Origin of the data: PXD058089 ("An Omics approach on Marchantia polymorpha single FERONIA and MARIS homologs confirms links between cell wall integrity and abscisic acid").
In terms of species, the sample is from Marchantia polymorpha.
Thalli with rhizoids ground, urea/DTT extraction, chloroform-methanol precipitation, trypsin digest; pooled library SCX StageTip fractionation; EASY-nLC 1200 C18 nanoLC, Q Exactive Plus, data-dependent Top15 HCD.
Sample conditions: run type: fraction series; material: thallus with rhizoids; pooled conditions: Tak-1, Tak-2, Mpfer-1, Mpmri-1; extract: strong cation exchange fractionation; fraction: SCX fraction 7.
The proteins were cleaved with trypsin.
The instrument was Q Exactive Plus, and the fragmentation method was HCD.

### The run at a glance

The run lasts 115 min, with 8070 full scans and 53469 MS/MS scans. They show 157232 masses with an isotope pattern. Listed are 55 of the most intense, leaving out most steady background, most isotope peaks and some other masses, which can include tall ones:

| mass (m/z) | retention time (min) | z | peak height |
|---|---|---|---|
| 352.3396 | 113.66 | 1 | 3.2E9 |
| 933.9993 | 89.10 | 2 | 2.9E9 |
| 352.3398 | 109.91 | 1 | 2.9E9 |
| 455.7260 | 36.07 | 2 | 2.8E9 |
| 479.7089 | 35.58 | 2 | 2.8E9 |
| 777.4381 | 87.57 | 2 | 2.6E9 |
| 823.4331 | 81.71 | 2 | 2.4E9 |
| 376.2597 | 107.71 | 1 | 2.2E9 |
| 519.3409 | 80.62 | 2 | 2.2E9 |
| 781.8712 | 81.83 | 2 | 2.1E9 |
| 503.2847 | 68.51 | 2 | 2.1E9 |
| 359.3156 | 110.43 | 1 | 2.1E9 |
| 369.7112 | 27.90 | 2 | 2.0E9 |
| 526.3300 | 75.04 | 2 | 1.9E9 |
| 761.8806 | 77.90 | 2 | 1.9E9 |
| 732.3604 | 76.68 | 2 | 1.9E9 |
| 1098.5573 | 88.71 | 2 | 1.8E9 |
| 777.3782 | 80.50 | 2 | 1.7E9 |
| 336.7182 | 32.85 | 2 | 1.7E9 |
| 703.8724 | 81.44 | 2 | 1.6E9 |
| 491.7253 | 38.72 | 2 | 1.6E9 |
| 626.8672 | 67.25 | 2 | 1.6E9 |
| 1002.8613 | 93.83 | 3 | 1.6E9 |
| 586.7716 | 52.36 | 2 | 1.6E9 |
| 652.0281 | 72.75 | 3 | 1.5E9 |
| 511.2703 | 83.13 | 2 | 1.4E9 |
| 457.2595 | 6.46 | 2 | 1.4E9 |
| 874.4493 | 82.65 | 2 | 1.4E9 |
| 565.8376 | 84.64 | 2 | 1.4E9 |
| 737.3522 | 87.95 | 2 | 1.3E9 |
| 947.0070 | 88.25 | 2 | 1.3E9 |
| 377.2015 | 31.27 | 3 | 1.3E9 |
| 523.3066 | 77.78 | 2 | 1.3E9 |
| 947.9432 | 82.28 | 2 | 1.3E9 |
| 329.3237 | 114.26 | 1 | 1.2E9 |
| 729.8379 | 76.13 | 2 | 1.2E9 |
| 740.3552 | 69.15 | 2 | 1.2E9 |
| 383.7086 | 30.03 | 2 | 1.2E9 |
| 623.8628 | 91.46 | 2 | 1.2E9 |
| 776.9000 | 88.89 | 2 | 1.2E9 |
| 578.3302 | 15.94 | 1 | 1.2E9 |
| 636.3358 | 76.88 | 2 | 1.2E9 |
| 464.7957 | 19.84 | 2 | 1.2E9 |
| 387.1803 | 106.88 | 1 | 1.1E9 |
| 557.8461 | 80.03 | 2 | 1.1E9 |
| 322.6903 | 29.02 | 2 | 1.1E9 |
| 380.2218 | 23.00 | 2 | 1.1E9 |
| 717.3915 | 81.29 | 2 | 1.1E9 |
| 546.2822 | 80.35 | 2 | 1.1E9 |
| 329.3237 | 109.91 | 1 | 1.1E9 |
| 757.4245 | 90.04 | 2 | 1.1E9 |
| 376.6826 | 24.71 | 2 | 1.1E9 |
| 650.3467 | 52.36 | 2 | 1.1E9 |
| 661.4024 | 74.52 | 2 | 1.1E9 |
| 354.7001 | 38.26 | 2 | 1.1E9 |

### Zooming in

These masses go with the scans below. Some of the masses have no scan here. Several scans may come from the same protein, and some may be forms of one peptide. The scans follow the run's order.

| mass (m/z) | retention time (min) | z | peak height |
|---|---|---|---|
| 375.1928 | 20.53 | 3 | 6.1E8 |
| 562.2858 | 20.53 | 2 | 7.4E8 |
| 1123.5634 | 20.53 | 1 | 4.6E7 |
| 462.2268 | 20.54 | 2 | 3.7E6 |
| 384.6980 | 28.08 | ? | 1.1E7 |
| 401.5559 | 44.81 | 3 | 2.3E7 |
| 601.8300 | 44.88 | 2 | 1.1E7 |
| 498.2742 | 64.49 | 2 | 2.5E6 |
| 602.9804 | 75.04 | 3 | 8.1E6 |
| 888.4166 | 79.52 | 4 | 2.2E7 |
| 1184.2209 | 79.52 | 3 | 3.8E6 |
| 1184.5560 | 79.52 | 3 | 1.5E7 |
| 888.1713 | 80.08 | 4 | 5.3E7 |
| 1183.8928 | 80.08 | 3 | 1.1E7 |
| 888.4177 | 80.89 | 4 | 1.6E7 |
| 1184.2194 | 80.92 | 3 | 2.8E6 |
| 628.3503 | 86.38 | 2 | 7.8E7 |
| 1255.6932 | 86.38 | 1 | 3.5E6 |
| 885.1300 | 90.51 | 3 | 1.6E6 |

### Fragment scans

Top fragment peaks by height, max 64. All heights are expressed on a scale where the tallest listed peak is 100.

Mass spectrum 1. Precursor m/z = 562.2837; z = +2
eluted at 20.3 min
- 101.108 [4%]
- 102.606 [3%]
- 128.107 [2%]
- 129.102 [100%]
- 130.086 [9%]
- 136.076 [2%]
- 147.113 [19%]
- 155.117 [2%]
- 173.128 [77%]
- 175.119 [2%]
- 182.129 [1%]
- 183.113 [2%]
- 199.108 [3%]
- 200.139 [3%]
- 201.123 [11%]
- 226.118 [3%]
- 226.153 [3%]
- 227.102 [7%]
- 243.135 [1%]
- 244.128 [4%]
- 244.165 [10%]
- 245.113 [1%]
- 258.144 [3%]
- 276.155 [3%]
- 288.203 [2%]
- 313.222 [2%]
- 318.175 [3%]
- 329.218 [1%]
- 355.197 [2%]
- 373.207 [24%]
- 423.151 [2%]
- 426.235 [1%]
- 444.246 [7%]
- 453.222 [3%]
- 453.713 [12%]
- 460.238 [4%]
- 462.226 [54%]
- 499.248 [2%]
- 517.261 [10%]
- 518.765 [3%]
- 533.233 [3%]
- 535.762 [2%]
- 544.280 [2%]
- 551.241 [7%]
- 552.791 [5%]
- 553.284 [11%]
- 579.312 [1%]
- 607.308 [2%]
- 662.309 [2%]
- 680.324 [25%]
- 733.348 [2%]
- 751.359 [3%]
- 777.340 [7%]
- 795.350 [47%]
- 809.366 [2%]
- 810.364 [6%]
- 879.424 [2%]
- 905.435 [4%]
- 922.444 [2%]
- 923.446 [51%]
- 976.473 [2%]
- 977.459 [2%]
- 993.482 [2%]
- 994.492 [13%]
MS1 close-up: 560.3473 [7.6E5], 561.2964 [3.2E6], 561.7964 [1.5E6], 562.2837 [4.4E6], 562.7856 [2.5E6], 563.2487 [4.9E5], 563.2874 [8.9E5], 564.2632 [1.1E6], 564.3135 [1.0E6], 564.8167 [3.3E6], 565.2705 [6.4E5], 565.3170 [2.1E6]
Putative peptide: SIKDYGSPEK (high, 99%)
Labelled peaks:
* 101.108 = immonium K
* 129.102 = y1-H2O
* 130.086 = y1-NH3
* 136.076 = immonium Y
* 147.113 = y1
* 173.128 = a2
* 183.113 = b2-H2O
* 199.108 = int(PE-CO)
* 201.123 = b2
* 227.102 = int(PE)
* 244.128 = int(KD)
* 258.144 = y2-H2O
* 276.155 = y2
* 329.218 = b3
* 355.197 = y3-H2O
* 373.207 = y3
* 423.151 = int(DYGS)
* 426.235 = b4-H2O
* 444.246 = b4
* 453.222 = y8-H2O²⁺
* 453.713 = y8-NH3²⁺
* 460.238 = y4
* 462.226 = y8²⁺
* 499.248 = y5-H2O
* 517.261 = y5
* 518.765 = y9²⁺
* 553.284 = p-H2O²⁺
* 579.312 = a5
* 607.308 = b5
* 662.309 = y6-H2O
* 680.324 = y6
* 733.348 = b7-H2O
* 751.359 = b7
* 777.340 = y7-H2O
* 795.350 = y7
* 905.435 = y8-H2O
* 923.446 = y8
* 977.459 = b9

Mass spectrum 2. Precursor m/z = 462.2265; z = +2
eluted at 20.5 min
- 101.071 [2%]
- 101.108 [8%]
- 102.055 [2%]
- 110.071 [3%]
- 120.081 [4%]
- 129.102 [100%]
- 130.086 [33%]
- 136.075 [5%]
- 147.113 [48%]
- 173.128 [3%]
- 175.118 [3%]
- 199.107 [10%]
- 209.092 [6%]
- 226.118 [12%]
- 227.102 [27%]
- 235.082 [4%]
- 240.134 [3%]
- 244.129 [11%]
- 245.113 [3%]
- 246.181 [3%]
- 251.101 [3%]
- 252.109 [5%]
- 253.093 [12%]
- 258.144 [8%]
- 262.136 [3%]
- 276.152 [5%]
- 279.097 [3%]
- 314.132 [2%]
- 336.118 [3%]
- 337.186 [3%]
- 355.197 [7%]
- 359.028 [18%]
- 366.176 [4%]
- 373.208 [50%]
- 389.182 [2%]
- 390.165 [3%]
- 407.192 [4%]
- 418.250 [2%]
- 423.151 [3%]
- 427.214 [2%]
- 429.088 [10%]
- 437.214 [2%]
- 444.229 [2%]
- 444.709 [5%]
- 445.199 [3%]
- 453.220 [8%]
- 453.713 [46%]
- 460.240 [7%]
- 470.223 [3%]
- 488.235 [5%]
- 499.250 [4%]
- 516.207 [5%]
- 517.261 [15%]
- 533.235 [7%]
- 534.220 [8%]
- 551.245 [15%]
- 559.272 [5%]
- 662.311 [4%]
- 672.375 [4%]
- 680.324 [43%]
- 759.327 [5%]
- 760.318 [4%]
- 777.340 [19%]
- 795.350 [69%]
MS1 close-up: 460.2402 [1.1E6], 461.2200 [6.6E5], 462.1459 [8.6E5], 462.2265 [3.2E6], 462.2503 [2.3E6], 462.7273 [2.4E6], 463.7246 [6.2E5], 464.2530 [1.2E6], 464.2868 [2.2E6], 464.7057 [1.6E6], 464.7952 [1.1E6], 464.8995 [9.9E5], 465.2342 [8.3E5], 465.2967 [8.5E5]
Compared with scan 1, this peptide measures about 200.11 Da lighter. The two peak together, so the shorter may have broken off the longer in the ion source. The peaks in common include scan 1's y1, y2, y3, y4, y5, y6 and y7. Shifted by that mass: scan 1's b4 to 244.129 (b2 here), b5 to 407.192 (b3 here), b7 to 551.245 (b5 here), b9 to 777.340 (b7 here).
Putative peptide: KDYGSPEK (high, 99%)
Labelled peaks:
* 101.108 = a1
* 102.055 = immonium E
* 129.102 = y1-H2O
* 130.086 = y1-NH3
* 136.075 = immonium Y
* 147.113 = y1
* 226.118 = b2-H2O
* 227.102 = b2-NH3
* 244.129 = b2
* 251.101 = int(DY-CO)
* 258.144 = y2-H2O
* 276.152 = y2
* 279.097 = int(DY)
* 314.132 = int(SPE)
* 336.118 = int(DYG)
* 355.197 = y3-H2O
* 373.208 = y3
* 389.182 = b3-H2O
* 390.165 = b3-NH3
* 407.192 = b3
* 423.151 = int(DYGS)
* 453.220 = p-H2O²⁺
* 453.713 = p-NH3²⁺
* 460.240 = y4
* 499.250 = y5-H2O
* 517.261 = y5
* 533.235 = b5-H2O
* 534.220 = b5-NH3
* 551.245 = b5
* 662.311 = y6-H2O
* 680.324 = y6
* 759.327 = b7-H2O
* 760.318 = b7-NH3
* 777.340 = b7
* 795.350 = y7

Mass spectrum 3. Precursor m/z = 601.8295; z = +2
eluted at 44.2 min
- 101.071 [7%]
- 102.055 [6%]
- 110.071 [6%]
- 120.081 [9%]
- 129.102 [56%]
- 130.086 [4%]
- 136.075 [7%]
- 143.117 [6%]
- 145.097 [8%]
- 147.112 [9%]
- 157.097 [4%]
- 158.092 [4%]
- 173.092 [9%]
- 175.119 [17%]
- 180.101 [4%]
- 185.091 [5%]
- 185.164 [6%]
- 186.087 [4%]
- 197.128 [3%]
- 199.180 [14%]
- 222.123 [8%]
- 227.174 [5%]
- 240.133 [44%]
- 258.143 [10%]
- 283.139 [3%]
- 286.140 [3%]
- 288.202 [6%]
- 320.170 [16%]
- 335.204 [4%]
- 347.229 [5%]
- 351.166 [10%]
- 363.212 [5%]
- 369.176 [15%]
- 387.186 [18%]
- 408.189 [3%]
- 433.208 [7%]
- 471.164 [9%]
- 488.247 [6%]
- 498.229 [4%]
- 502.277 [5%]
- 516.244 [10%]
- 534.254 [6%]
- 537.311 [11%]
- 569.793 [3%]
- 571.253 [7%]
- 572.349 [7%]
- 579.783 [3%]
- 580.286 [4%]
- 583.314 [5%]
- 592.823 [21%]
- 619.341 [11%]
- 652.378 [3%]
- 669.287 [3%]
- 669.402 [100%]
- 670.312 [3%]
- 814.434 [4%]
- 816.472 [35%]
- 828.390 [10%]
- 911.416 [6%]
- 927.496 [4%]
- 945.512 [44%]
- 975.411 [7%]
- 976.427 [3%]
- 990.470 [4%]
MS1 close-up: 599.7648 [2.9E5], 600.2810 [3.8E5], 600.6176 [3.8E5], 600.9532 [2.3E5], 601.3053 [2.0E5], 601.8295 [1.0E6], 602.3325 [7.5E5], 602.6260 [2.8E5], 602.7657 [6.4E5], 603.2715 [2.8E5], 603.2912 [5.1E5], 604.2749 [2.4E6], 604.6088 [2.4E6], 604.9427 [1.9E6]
Putative peptide: EKEFPGQVLR (high, 99%)
Labelled peaks:
* 101.071 = immonium Q
* 102.055 = a1
* 120.081 = immonium F
* 158.092 = y1-NH3
* 175.119 = y1
* 186.087 = int(GQ)
* 240.133 = b2-H2O
* 258.143 = b2
* 283.139 = int(PGQ)
* 288.202 = y2
* 335.204 = y6²⁺
* 369.176 = b3-H2O
* 387.186 = b3
* 516.244 = b4-H2O
* 534.254 = b4
* 537.311 = y9²⁺
* 572.349 = y5
* 592.823 = p-H2O²⁺
* 652.378 = y6-NH3
* 669.402 = y6
* 670.312 = b6-H2O
* 816.472 = y7
* 927.496 = y8-H2O
* 945.512 = y8

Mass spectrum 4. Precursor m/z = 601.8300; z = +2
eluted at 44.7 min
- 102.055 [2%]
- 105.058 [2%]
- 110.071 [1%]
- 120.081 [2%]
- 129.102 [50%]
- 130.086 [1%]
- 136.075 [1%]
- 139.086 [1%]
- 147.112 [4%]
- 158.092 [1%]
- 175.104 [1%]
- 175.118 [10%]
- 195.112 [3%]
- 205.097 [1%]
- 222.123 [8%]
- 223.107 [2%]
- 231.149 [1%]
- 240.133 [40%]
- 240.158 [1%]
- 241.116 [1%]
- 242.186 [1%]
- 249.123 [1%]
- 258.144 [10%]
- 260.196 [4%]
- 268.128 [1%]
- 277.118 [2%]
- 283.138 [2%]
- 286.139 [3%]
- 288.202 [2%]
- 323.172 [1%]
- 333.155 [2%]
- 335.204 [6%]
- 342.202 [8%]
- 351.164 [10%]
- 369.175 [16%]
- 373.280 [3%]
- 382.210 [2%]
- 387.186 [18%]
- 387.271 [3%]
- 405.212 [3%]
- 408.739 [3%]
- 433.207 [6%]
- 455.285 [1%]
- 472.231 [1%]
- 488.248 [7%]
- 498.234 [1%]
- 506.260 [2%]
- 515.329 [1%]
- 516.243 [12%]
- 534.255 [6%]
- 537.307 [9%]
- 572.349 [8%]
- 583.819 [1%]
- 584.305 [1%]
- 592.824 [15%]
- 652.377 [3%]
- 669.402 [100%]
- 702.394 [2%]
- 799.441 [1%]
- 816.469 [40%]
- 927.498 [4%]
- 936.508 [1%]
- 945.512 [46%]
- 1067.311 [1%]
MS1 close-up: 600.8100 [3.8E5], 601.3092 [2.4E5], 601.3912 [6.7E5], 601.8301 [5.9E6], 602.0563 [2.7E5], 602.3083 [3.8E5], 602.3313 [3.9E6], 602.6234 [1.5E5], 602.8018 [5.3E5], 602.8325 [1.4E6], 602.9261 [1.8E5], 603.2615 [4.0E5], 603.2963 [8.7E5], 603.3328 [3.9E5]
Same precursor as scan 3. Shared peaks include scan 3's y1, y2, y5, y6, y6²⁺, y7, y8 and y9²⁺.
Putative peptide: EKEFPGQVLR (high, 99%)
Labelled peaks:
* 102.055 = a1
* 120.081 = immonium F
* 158.092 = y1-NH3
* 175.118 = y1
* 240.133 = b2-H2O
* 241.116 = b2-NH3
* 249.123 = int(EF-CO)
* 258.144 = b2
* 277.118 = int(EF)
* 283.138 = int(PGQ)
* 288.202 = y2
* 335.204 = y6²⁺
* 369.175 = b3-H2O
* 382.210 = int(PGQV)
* 387.186 = b3
* 387.271 = y3
* 405.212 = int(KEF)
* 408.739 = y7²⁺
* 506.260 = b9-NH3²⁺
* 515.329 = y4
* 516.243 = b4-H2O
* 534.255 = b4
* 537.307 = y9²⁺
* 572.349 = y5
* 592.824 = p-H2O²⁺
* 652.377 = y6-NH3
* 669.402 = y6
* 799.441 = y7-NH3
* 816.469 = y7
* 927.498 = y8-H2O
* 945.512 = y8

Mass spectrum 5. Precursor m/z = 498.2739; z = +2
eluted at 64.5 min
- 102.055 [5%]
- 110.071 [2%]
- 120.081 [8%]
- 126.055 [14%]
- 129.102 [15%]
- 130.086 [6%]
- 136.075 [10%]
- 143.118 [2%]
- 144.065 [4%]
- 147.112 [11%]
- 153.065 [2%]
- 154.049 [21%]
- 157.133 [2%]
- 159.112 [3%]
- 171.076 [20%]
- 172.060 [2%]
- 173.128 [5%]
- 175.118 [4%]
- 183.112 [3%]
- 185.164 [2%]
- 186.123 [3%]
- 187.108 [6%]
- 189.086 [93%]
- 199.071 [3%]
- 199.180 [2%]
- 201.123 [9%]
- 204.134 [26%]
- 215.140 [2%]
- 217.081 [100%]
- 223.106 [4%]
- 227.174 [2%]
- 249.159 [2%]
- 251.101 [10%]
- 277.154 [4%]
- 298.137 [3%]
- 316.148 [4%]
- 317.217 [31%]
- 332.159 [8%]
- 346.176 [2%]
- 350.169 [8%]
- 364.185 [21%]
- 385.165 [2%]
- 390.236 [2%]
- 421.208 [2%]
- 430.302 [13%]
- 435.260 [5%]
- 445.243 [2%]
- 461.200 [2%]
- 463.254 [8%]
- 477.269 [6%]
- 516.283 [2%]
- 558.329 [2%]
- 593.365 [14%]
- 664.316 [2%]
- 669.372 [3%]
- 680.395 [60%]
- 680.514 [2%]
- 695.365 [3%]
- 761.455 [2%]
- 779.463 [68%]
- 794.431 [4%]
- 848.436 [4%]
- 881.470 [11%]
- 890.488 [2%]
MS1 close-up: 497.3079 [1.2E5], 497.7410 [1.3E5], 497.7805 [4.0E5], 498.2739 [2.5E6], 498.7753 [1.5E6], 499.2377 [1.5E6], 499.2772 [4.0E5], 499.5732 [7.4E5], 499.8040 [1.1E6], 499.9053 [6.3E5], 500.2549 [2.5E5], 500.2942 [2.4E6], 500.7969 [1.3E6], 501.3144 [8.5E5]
Putative peptide: SEVSYLLGK (high, 99%)
Labelled peaks:
* 102.055 = immonium E
* 129.102 = y1-H2O
* 130.086 = y1-NH3
* 136.075 = immonium Y
* 147.112 = y1
* 186.123 = y2-H2O
* 187.108 = y2-NH3
* 189.086 = a2
* 199.071 = b2-H2O
* 199.180 = int(LL-CO)
* 204.134 = y2
* 217.081 = b2
* 223.106 = int(SY-CO)
* 227.174 = int(LL)
* 249.159 = int(YL-CO)
* 251.101 = int(SY)
* 277.154 = int(YL)
* 298.137 = b3-H2O
* 316.148 = b3
* 317.217 = y3
* 332.159 = int(VSY-H2O)
* 346.176 = int(SYL-H2O)
* 350.169 = int(VSY)
* 364.185 = int(SYL)
* 390.236 = y7²⁺
* 430.302 = y4
* 463.254 = int(VSYL)
* 477.269 = int(SYLL)
* 593.365 = y5
* 680.395 = y6
* 761.455 = y7-H2O
* 779.463 = y7
* 890.488 = y8-H2O

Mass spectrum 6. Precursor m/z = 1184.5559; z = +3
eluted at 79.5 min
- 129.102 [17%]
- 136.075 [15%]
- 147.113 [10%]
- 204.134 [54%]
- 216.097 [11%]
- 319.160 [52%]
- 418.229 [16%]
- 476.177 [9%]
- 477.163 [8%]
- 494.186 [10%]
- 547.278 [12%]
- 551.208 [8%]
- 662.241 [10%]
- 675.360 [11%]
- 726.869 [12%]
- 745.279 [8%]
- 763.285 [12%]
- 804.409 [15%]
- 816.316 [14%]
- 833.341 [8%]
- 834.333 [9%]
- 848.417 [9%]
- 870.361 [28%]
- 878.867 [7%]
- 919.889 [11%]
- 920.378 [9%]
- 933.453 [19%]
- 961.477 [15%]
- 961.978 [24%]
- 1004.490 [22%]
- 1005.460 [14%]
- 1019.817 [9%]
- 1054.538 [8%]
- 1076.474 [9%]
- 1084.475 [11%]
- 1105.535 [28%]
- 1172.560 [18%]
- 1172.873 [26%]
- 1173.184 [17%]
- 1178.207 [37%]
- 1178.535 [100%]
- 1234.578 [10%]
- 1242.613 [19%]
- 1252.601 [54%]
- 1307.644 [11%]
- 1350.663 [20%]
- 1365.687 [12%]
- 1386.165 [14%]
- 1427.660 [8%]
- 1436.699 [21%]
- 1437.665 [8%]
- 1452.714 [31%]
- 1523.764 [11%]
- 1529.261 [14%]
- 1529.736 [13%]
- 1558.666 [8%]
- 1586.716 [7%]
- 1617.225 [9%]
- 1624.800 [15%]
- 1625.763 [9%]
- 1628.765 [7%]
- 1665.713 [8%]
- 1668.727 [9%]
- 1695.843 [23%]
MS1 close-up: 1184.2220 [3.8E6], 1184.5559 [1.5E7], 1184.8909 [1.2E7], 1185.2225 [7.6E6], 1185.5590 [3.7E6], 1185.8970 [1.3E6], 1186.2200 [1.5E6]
Putative peptide: QSYDGQTASEGGFDKNAVATASIFTAEEKEVN[+0.9840]GK isolated at M+1 (fairly high, 90%)
Labelled peaks:
* 129.102 = y1-H2O
* 136.075 = immonium Y
* 147.113 = y1
* 204.134 = y2
* 216.097 = b2
* 319.160 = y3
* 418.229 = y4
* 476.177 = b4-H2O
* 477.163 = b4-NH3
* 494.186 = b4
* 547.278 = y5
* 551.208 = b5
* 662.241 = b6-NH3
* 675.360 = y6
* 726.869 = y13²⁺
* 763.285 = b7-NH3
* 804.409 = y7
* 833.341 = b8-H2O
* 834.333 = b8-NH3
* 848.417 = y16²⁺
* 870.361 = b17-NH3²⁺
* 878.867 = b17²⁺
* 919.889 = b18-NH3²⁺
* 920.378 = b9-H2O
* 933.453 = y8
* 1004.490 = y9
* 1005.460 = b20-H2O²⁺
* 1054.538 = y20²⁺
* 1084.475 = b22-H2O²⁺
* 1105.535 = y10
* 1178.207 = p-H2O³⁺
* 1178.535 = p-NH3³⁺
* 1234.578 = y11-H2O
* 1242.613 = y24²⁺
* 1252.601 = y11
* 1350.663 = y26²⁺
* 1365.687 = y12
* 1386.165 = y27²⁺
* 1436.699 = y28²⁺
* 1452.714 = y13
* 1523.764 = y14
* 1624.800 = y15
* 1695.843 = y16

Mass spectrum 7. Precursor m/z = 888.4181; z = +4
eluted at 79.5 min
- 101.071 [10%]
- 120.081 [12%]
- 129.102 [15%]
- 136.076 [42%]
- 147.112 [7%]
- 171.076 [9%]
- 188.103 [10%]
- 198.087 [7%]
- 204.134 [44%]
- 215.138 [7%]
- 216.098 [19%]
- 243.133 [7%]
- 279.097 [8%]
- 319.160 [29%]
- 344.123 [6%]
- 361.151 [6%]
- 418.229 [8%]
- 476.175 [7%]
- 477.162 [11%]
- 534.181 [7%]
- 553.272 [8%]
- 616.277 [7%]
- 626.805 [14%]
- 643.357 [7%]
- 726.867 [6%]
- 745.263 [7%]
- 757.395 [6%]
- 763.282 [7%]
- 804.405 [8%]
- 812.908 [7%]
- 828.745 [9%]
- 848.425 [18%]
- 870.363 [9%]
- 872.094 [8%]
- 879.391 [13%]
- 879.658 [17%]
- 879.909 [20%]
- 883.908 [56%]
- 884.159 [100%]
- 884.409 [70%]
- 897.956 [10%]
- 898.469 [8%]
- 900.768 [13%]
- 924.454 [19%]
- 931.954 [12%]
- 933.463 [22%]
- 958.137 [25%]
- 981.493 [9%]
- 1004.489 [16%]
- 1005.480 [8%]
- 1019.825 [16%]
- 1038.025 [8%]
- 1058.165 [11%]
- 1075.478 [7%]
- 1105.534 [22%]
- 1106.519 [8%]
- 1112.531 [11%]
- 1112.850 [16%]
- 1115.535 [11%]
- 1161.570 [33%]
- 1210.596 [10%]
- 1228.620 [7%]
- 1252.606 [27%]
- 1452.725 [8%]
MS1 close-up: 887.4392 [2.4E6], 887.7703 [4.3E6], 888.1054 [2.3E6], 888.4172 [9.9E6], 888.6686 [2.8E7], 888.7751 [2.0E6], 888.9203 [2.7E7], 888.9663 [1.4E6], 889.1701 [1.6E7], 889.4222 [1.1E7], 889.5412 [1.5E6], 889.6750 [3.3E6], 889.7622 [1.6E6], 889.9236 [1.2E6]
Putative peptide: QSYDGQTASEGGFDKNAVATASIFTAEEKEVN[+0.9840]GK (high, 99%)
Labelled peaks:
* 101.071 = a1
* 120.081 = immonium F
* 129.102 = y1-H2O
* 136.076 = immonium Y
* 147.112 = y1
* 188.103 = a2
* 198.087 = b2-H2O
* 204.134 = y2
* 216.098 = b2
* 279.097 = int(YD)
* 319.160 = y3
* 361.151 = b3-H2O
* 418.229 = y4
* 476.175 = b4-H2O
* 477.162 = b4-NH3
* 534.181 = b5-NH3
* 553.272 = y10²⁺
* 626.805 = y11²⁺
* 726.867 = y13²⁺
* 763.282 = b7-NH3
* 804.405 = y7
* 812.908 = y15²⁺
* 828.745 = y24³⁺
* 848.425 = y16²⁺
* 870.363 = b17-NH3²⁺
* 883.908 = p-H2O⁴⁺
* 884.159 = p-NH3⁴⁺
* 884.409 = p-NH3⁴⁺+i
* 897.956 = y17²⁺
* 900.768 = y26³⁺
* 924.454 = y27³⁺
* 958.137 = y28³⁺
* 981.493 = y19-H2O²⁺
* 1004.489 = y9
* 1019.825 = y30³⁺
* 1058.165 = y31³⁺
* 1105.534 = y10
* 1112.531 = y32³⁺
* 1252.606 = y11
* 1452.725 = y13

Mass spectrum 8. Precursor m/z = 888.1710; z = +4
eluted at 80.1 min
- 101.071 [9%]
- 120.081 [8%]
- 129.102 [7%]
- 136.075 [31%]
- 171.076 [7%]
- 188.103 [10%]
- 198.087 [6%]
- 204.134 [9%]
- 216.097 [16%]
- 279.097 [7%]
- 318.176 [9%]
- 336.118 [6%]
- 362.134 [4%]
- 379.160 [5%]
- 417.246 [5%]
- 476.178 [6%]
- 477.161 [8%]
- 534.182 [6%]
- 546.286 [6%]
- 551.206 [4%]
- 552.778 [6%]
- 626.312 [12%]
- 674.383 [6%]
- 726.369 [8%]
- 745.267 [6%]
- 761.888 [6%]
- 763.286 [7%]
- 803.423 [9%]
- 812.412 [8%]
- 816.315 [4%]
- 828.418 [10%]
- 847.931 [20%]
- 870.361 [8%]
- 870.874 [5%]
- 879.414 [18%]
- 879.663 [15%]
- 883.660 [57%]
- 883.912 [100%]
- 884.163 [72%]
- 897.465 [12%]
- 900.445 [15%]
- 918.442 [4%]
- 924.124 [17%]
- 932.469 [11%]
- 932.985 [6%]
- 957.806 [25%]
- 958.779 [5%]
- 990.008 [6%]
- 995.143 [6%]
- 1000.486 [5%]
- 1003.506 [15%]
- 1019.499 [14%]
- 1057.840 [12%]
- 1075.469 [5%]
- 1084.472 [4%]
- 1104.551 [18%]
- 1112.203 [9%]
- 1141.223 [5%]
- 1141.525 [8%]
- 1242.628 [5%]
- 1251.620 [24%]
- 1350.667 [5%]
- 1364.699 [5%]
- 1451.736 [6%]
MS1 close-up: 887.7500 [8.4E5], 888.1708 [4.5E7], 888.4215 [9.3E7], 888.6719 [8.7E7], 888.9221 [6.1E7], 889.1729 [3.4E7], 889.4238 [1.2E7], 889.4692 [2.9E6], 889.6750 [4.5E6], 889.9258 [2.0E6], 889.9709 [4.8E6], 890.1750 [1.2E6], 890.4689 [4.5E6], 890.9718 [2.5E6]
Against scan 7, the neutral mass is about 0.99 Da lighter. Shared peaks include scan 7's b2 and y2. Shifted by that mass: scan 7's y3 to 318.176, y4 to 417.246, y7 to 803.423, y9 to 1003.506, y10 to 1104.551.
Putative peptide: QSYDGQTASEGGFDKNAVATASIFTAEEKEVNGK (high, 99%)
Labelled peaks:
* 101.071 = a1
* 120.081 = immonium F
* 129.102 = y1-H2O
* 136.075 = immonium Y
* 188.103 = a2
* 198.087 = b2-H2O
* 204.134 = y2
* 216.097 = b2
* 279.097 = int(YD)
* 318.176 = y3
* 336.118 = int(YDG)
* 362.134 = b3-NH3
* 379.160 = b3
* 417.246 = y4
* 476.178 = b4-H2O
* 477.161 = b4-NH3
* 534.182 = b5-NH3
* 546.286 = y5
* 551.206 = b5
* 552.778 = y10²⁺
* 626.312 = y11²⁺
* 674.383 = y6
* 726.369 = y13²⁺
* 761.888 = y14²⁺
* 763.286 = b7-NH3
* 803.423 = y7
* 812.412 = y15²⁺
* 828.418 = y24³⁺
* 847.931 = y16²⁺
* 870.361 = b17-NH3²⁺
* 883.660 = p-H2O⁴⁺
* 883.912 = p-NH3⁴⁺
* 884.163 = p-NH3⁴⁺+i
* 897.465 = y17²⁺
* 900.445 = y26³⁺
* 924.124 = y27³⁺
* 932.469 = y8
* 932.985 = y18²⁺
* 957.806 = y28³⁺
* 990.008 = y19²⁺
* 1000.486 = y29³⁺
* 1003.506 = y9
* 1019.499 = y30³⁺
* 1057.840 = y31³⁺
* 1084.472 = b22-H2O²⁺
* 1104.551 = y10
* 1112.203 = y32³⁺
* 1141.525 = b23-NH3²⁺
* 1251.620 = y11
* 1364.699 = y12
* 1451.736 = y13

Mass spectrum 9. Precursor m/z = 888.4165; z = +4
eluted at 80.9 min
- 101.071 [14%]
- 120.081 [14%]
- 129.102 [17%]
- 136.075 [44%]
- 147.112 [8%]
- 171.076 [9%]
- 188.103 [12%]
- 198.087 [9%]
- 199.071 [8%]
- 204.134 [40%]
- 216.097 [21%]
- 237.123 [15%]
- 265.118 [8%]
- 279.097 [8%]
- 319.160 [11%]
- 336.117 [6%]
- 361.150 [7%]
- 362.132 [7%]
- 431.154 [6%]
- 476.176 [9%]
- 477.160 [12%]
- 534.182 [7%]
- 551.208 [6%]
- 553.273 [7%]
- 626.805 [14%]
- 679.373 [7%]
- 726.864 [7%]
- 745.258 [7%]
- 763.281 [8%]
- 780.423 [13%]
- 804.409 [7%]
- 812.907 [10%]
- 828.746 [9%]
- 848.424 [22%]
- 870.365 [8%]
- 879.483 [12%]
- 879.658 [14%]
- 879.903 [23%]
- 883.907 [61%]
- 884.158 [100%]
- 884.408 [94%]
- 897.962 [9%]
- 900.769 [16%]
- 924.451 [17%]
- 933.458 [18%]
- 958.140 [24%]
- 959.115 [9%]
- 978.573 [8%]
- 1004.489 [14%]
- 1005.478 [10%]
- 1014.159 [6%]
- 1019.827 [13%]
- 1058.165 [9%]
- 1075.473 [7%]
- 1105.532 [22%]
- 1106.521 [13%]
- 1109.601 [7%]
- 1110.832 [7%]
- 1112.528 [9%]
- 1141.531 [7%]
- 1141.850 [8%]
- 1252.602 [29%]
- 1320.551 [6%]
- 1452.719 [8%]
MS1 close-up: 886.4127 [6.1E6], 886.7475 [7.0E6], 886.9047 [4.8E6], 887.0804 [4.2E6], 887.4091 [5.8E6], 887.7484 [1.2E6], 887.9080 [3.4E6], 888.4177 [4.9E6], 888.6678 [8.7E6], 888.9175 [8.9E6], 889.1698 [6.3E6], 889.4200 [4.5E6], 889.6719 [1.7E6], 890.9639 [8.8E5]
Same precursor as scan 7. The peaks in common include scan 7's y17²⁺, y24³⁺, y26³⁺, y27³⁺, y28³⁺, y30³⁺, y31³⁺ and y32³⁺.
Putative peptide: QSYDGQTASEGGFDKNAVATASIFTAEEKEVN[+0.9840]GK (high, 99%)
Labelled peaks:
* 101.071 = a1
* 120.081 = immonium F
* 129.102 = y1-H2O
* 136.075 = immonium Y
* 147.112 = y1
* 188.103 = a2
* 198.087 = b2-H2O
* 199.071 = b2-NH3
* 204.134 = y2
* 216.097 = b2
* 279.097 = int(YD)
* 319.160 = y3
* 336.117 = int(YDG)
* 361.150 = b3-H2O
* 362.132 = b3-NH3
* 476.176 = b4-H2O
* 477.160 = b4-NH3
* 534.182 = b5-NH3
* 551.208 = b5
* 553.273 = y10²⁺
* 626.805 = y11²⁺
* 726.864 = y13²⁺
* 804.409 = y7
* 812.907 = y15²⁺
* 828.746 = y24³⁺
* 848.424 = y16²⁺
* 870.365 = b17-NH3²⁺
* 883.907 = p-H2O⁴⁺
* 884.158 = p-NH3⁴⁺
* 884.408 = p-NH3⁴⁺+i
* 897.962 = y17²⁺
* 900.769 = y26³⁺
* 924.451 = y27³⁺
* 933.458 = y8
* 958.140 = y28³⁺
* 1004.489 = y9
* 1019.827 = y30³⁺
* 1058.165 = y31³⁺
* 1105.532 = y10
* 1112.528 = y32³⁺
* 1141.531 = y33³⁺
* 1252.602 = y11
* 1452.719 = y13

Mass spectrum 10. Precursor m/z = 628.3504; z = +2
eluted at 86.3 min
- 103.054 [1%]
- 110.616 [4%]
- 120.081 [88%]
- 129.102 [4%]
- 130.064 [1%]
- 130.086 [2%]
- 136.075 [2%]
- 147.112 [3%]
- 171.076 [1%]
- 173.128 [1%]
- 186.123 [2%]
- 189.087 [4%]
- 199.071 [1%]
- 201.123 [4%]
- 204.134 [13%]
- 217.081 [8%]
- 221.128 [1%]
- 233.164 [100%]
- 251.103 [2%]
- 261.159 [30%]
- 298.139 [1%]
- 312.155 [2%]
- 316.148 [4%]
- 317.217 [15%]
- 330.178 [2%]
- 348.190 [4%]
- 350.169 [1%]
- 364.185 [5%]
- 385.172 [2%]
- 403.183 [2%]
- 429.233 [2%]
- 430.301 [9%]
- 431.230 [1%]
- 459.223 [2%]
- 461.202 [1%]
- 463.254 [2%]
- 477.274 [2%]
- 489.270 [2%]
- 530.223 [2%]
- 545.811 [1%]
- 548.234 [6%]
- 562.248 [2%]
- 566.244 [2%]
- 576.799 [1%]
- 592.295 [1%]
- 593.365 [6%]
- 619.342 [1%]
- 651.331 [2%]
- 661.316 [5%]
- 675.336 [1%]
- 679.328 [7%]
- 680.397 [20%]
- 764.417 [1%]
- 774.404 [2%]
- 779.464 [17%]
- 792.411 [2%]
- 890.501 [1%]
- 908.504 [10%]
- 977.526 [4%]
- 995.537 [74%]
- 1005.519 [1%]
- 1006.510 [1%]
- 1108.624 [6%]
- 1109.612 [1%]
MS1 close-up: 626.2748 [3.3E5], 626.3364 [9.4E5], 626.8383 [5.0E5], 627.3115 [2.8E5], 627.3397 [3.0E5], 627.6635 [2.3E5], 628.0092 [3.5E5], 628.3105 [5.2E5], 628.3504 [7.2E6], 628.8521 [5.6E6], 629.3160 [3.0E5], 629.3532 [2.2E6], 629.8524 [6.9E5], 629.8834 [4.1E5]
Relative to scan 5, the neutral mass is about 260.15 Da heavier. Recurring here: scan 5's y1, y2, y3, y4, y5, y6 and y7.
Putative peptide: FLSEVSYLLGK (high, 99%)
Labelled peaks:
* 120.081 = immonium F
* 129.102 = y1-H2O
* 130.086 = y1-NH3
* 136.075 = immonium Y
* 147.112 = y1
* 173.128 = int(LS-CO)
* 186.123 = y2-H2O
* 189.087 = int(SE-CO)
* 199.071 = int(SE-H2O)
* 201.123 = int(LS)
* 204.134 = y2
* 217.081 = int(SE)
* 233.164 = a2
* 251.103 = int(SY)
* 261.159 = b2
* 298.139 = int(SEV-H2O)
* 316.148 = int(SEV)
* 317.217 = y3
* 330.178 = b3-H2O
* 348.190 = b3
* 350.169 = int(VSY)
* 364.185 = int(SYL)
* 403.183 = int(SEVS)
* 429.233 = int(LSEV)
* 430.301 = y4
* 459.223 = b4-H2O
* 463.254 = int(VSYL)
* 489.270 = y9-H2O²⁺
* 545.811 = y10-H2O²⁺
* 593.365 = y5
* 619.342 = p-H2O²⁺
* 680.397 = y6
* 779.464 = y7
* 890.501 = y8-H2O
* 908.504 = y8
* 977.526 = y9-H2O
* 995.537 = y9
* 1108.624 = y10

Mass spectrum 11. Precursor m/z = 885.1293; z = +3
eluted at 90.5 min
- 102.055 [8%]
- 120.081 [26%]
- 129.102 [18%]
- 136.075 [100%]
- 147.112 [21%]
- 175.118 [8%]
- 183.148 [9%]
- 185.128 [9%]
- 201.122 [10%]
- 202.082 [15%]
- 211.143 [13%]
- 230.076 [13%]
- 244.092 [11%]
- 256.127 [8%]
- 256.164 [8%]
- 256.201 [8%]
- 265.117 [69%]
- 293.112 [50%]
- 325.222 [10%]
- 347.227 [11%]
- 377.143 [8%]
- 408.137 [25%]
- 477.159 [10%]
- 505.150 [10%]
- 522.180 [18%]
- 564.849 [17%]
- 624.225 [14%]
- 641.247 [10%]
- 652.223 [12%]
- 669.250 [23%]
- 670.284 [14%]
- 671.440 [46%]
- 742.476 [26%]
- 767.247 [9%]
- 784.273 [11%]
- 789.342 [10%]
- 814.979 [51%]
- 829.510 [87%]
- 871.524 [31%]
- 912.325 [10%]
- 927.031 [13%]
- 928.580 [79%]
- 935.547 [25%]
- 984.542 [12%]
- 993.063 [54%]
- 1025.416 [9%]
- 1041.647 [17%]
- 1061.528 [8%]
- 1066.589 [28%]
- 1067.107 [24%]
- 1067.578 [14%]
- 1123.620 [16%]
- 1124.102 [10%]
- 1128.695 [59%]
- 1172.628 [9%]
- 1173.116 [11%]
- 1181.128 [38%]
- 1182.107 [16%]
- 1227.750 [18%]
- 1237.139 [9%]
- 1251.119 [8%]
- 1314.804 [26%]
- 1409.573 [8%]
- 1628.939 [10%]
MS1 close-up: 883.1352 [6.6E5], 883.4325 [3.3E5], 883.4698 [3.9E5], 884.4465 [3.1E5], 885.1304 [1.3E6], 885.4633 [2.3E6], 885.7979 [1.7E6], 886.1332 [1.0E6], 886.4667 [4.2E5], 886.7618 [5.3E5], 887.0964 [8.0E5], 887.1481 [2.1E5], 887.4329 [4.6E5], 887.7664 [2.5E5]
Putative peptide: YEDNFDQLSNLSVSIVSAPVKSIK (high, 99%)
Labelled peaks:
* 102.055 = immonium E
* 120.081 = immonium F
* 129.102 = y1-H2O
* 136.075 = immonium Y
* 147.112 = y1
* 201.122 = int(LS)
* 202.082 = int(SN)
* 230.076 = int(DN)
* 244.092 = int(DQ)
* 256.127 = int(SAP)
* 265.117 = a2
* 293.112 = b2
* 325.222 = int(PVK)
* 347.227 = y3
* 377.143 = int(DNF)
* 408.137 = b3
* 505.150 = b4-NH3
* 522.180 = b4
* 564.849 = y11²⁺
* 652.223 = b5-NH3
* 669.250 = b5
* 671.440 = y6
* 742.476 = y7
* 767.247 = b6-NH3
* 784.273 = b6
* 814.979 = y16²⁺
* 829.510 = y8
* 871.524 = y17²⁺
* 912.325 = b7
* 927.031 = y18-NH3²⁺
* 928.580 = y9
* 935.547 = y18²⁺
* 984.542 = y19-NH3²⁺
* 993.063 = y19²⁺
* 1025.416 = b8
* 1041.647 = y10
* 1066.589 = y20²⁺
* 1123.620 = y21²⁺
* 1128.695 = y11
* 1172.628 = y22-NH3²⁺
* 1181.128 = y22²⁺
* 1227.750 = y12
* 1237.139 = y23-NH3²⁺
* 1314.804 = y13
* 1409.573 = b12-NH3
* 1628.939 = y16

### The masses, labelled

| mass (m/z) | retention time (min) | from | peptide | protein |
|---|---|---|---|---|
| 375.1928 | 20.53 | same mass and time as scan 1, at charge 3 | SIKDYGSPEK | 23 kDa subunit of oxygen evolving system of photosystem II (A0A176W9F6) |
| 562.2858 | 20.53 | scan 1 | SIKDYGSPEK | 23 kDa subunit of oxygen evolving system of photosystem II (A0A176W9F6) |
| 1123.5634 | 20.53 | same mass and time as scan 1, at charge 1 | SIKDYGSPEK | 23 kDa subunit of oxygen evolving system of photosystem II (A0A176W9F6) |
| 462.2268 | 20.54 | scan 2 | KDYGSPEK | 23 kDa subunit of oxygen evolving system of photosystem II (A0A176W9F6) |
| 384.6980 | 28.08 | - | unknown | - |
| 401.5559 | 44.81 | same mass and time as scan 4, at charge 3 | EKEFPGQVLR | 23 kDa subunit of oxygen evolving system of photosystem II (A0A176W9F6) |
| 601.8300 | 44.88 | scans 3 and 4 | EKEFPGQVLR | 23 kDa subunit of oxygen evolving system of photosystem II (A0A176W9F6) |
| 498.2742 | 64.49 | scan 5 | SEVSYLLGK | 23 kDa subunit of oxygen evolving system of photosystem II (A0A176W9F6) |
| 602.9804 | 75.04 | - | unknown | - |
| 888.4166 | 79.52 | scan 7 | QSYDGQTASEGGFDKNAVATASIFTAEEKEVN[+0.9840]GK | 23 kDa subunit of oxygen evolving system of photosystem II (A0A176W9F6) |
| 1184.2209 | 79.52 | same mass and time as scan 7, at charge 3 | QSYDGQTASEGGFDKNAVATASIFTAEEKEVN[+0.9840]GK | 23 kDa subunit of oxygen evolving system of photosystem II (A0A176W9F6) |
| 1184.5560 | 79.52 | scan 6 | QSYDGQTASEGGFDKNAVATASIFTAEEKEVN[+0.9840]GK isolated at M+1 | 23 kDa subunit of oxygen evolving system of photosystem II (A0A176W9F6) |
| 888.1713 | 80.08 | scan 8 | QSYDGQTASEGGFDKNAVATASIFTAEEKEVNGK | 23 kDa subunit of oxygen evolving system of photosystem II (A0A176W9F6) |
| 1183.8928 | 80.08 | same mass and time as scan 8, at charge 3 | QSYDGQTASEGGFDKNAVATASIFTAEEKEVNGK | 23 kDa subunit of oxygen evolving system of photosystem II (A0A176W9F6) |
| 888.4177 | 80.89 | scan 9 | QSYDGQTASEGGFDKNAVATASIFTAEEKEVN[+0.9840]GK | 23 kDa subunit of oxygen evolving system of photosystem II (A0A176W9F6) |
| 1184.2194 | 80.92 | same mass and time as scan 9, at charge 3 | QSYDGQTASEGGFDKNAVATASIFTAEEKEVN[+0.9840]GK | 23 kDa subunit of oxygen evolving system of photosystem II (A0A176W9F6) |
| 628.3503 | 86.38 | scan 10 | FLSEVSYLLGK | 23 kDa subunit of oxygen evolving system of photosystem II (A0A176W9F6) |
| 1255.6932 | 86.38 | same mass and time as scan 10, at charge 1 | FLSEVSYLLGK | 23 kDa subunit of oxygen evolving system of photosystem II (A0A176W9F6) |
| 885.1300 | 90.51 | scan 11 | YEDNFDQLSNLSVSIVSAPVKSIK | 23 kDa subunit of oxygen evolving system of photosystem II (A0A176W9F6) |

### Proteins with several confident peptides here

- Scans 1, 2, 3, 4, 5, 6, 7, 8, 9, 10 and 11: 7 peptides of 23 kDa subunit of oxygen evolving system of photosystem II (AXG93_509s1060, A0A176W9F6). These scans cover residues 260-345 of its 407 residues.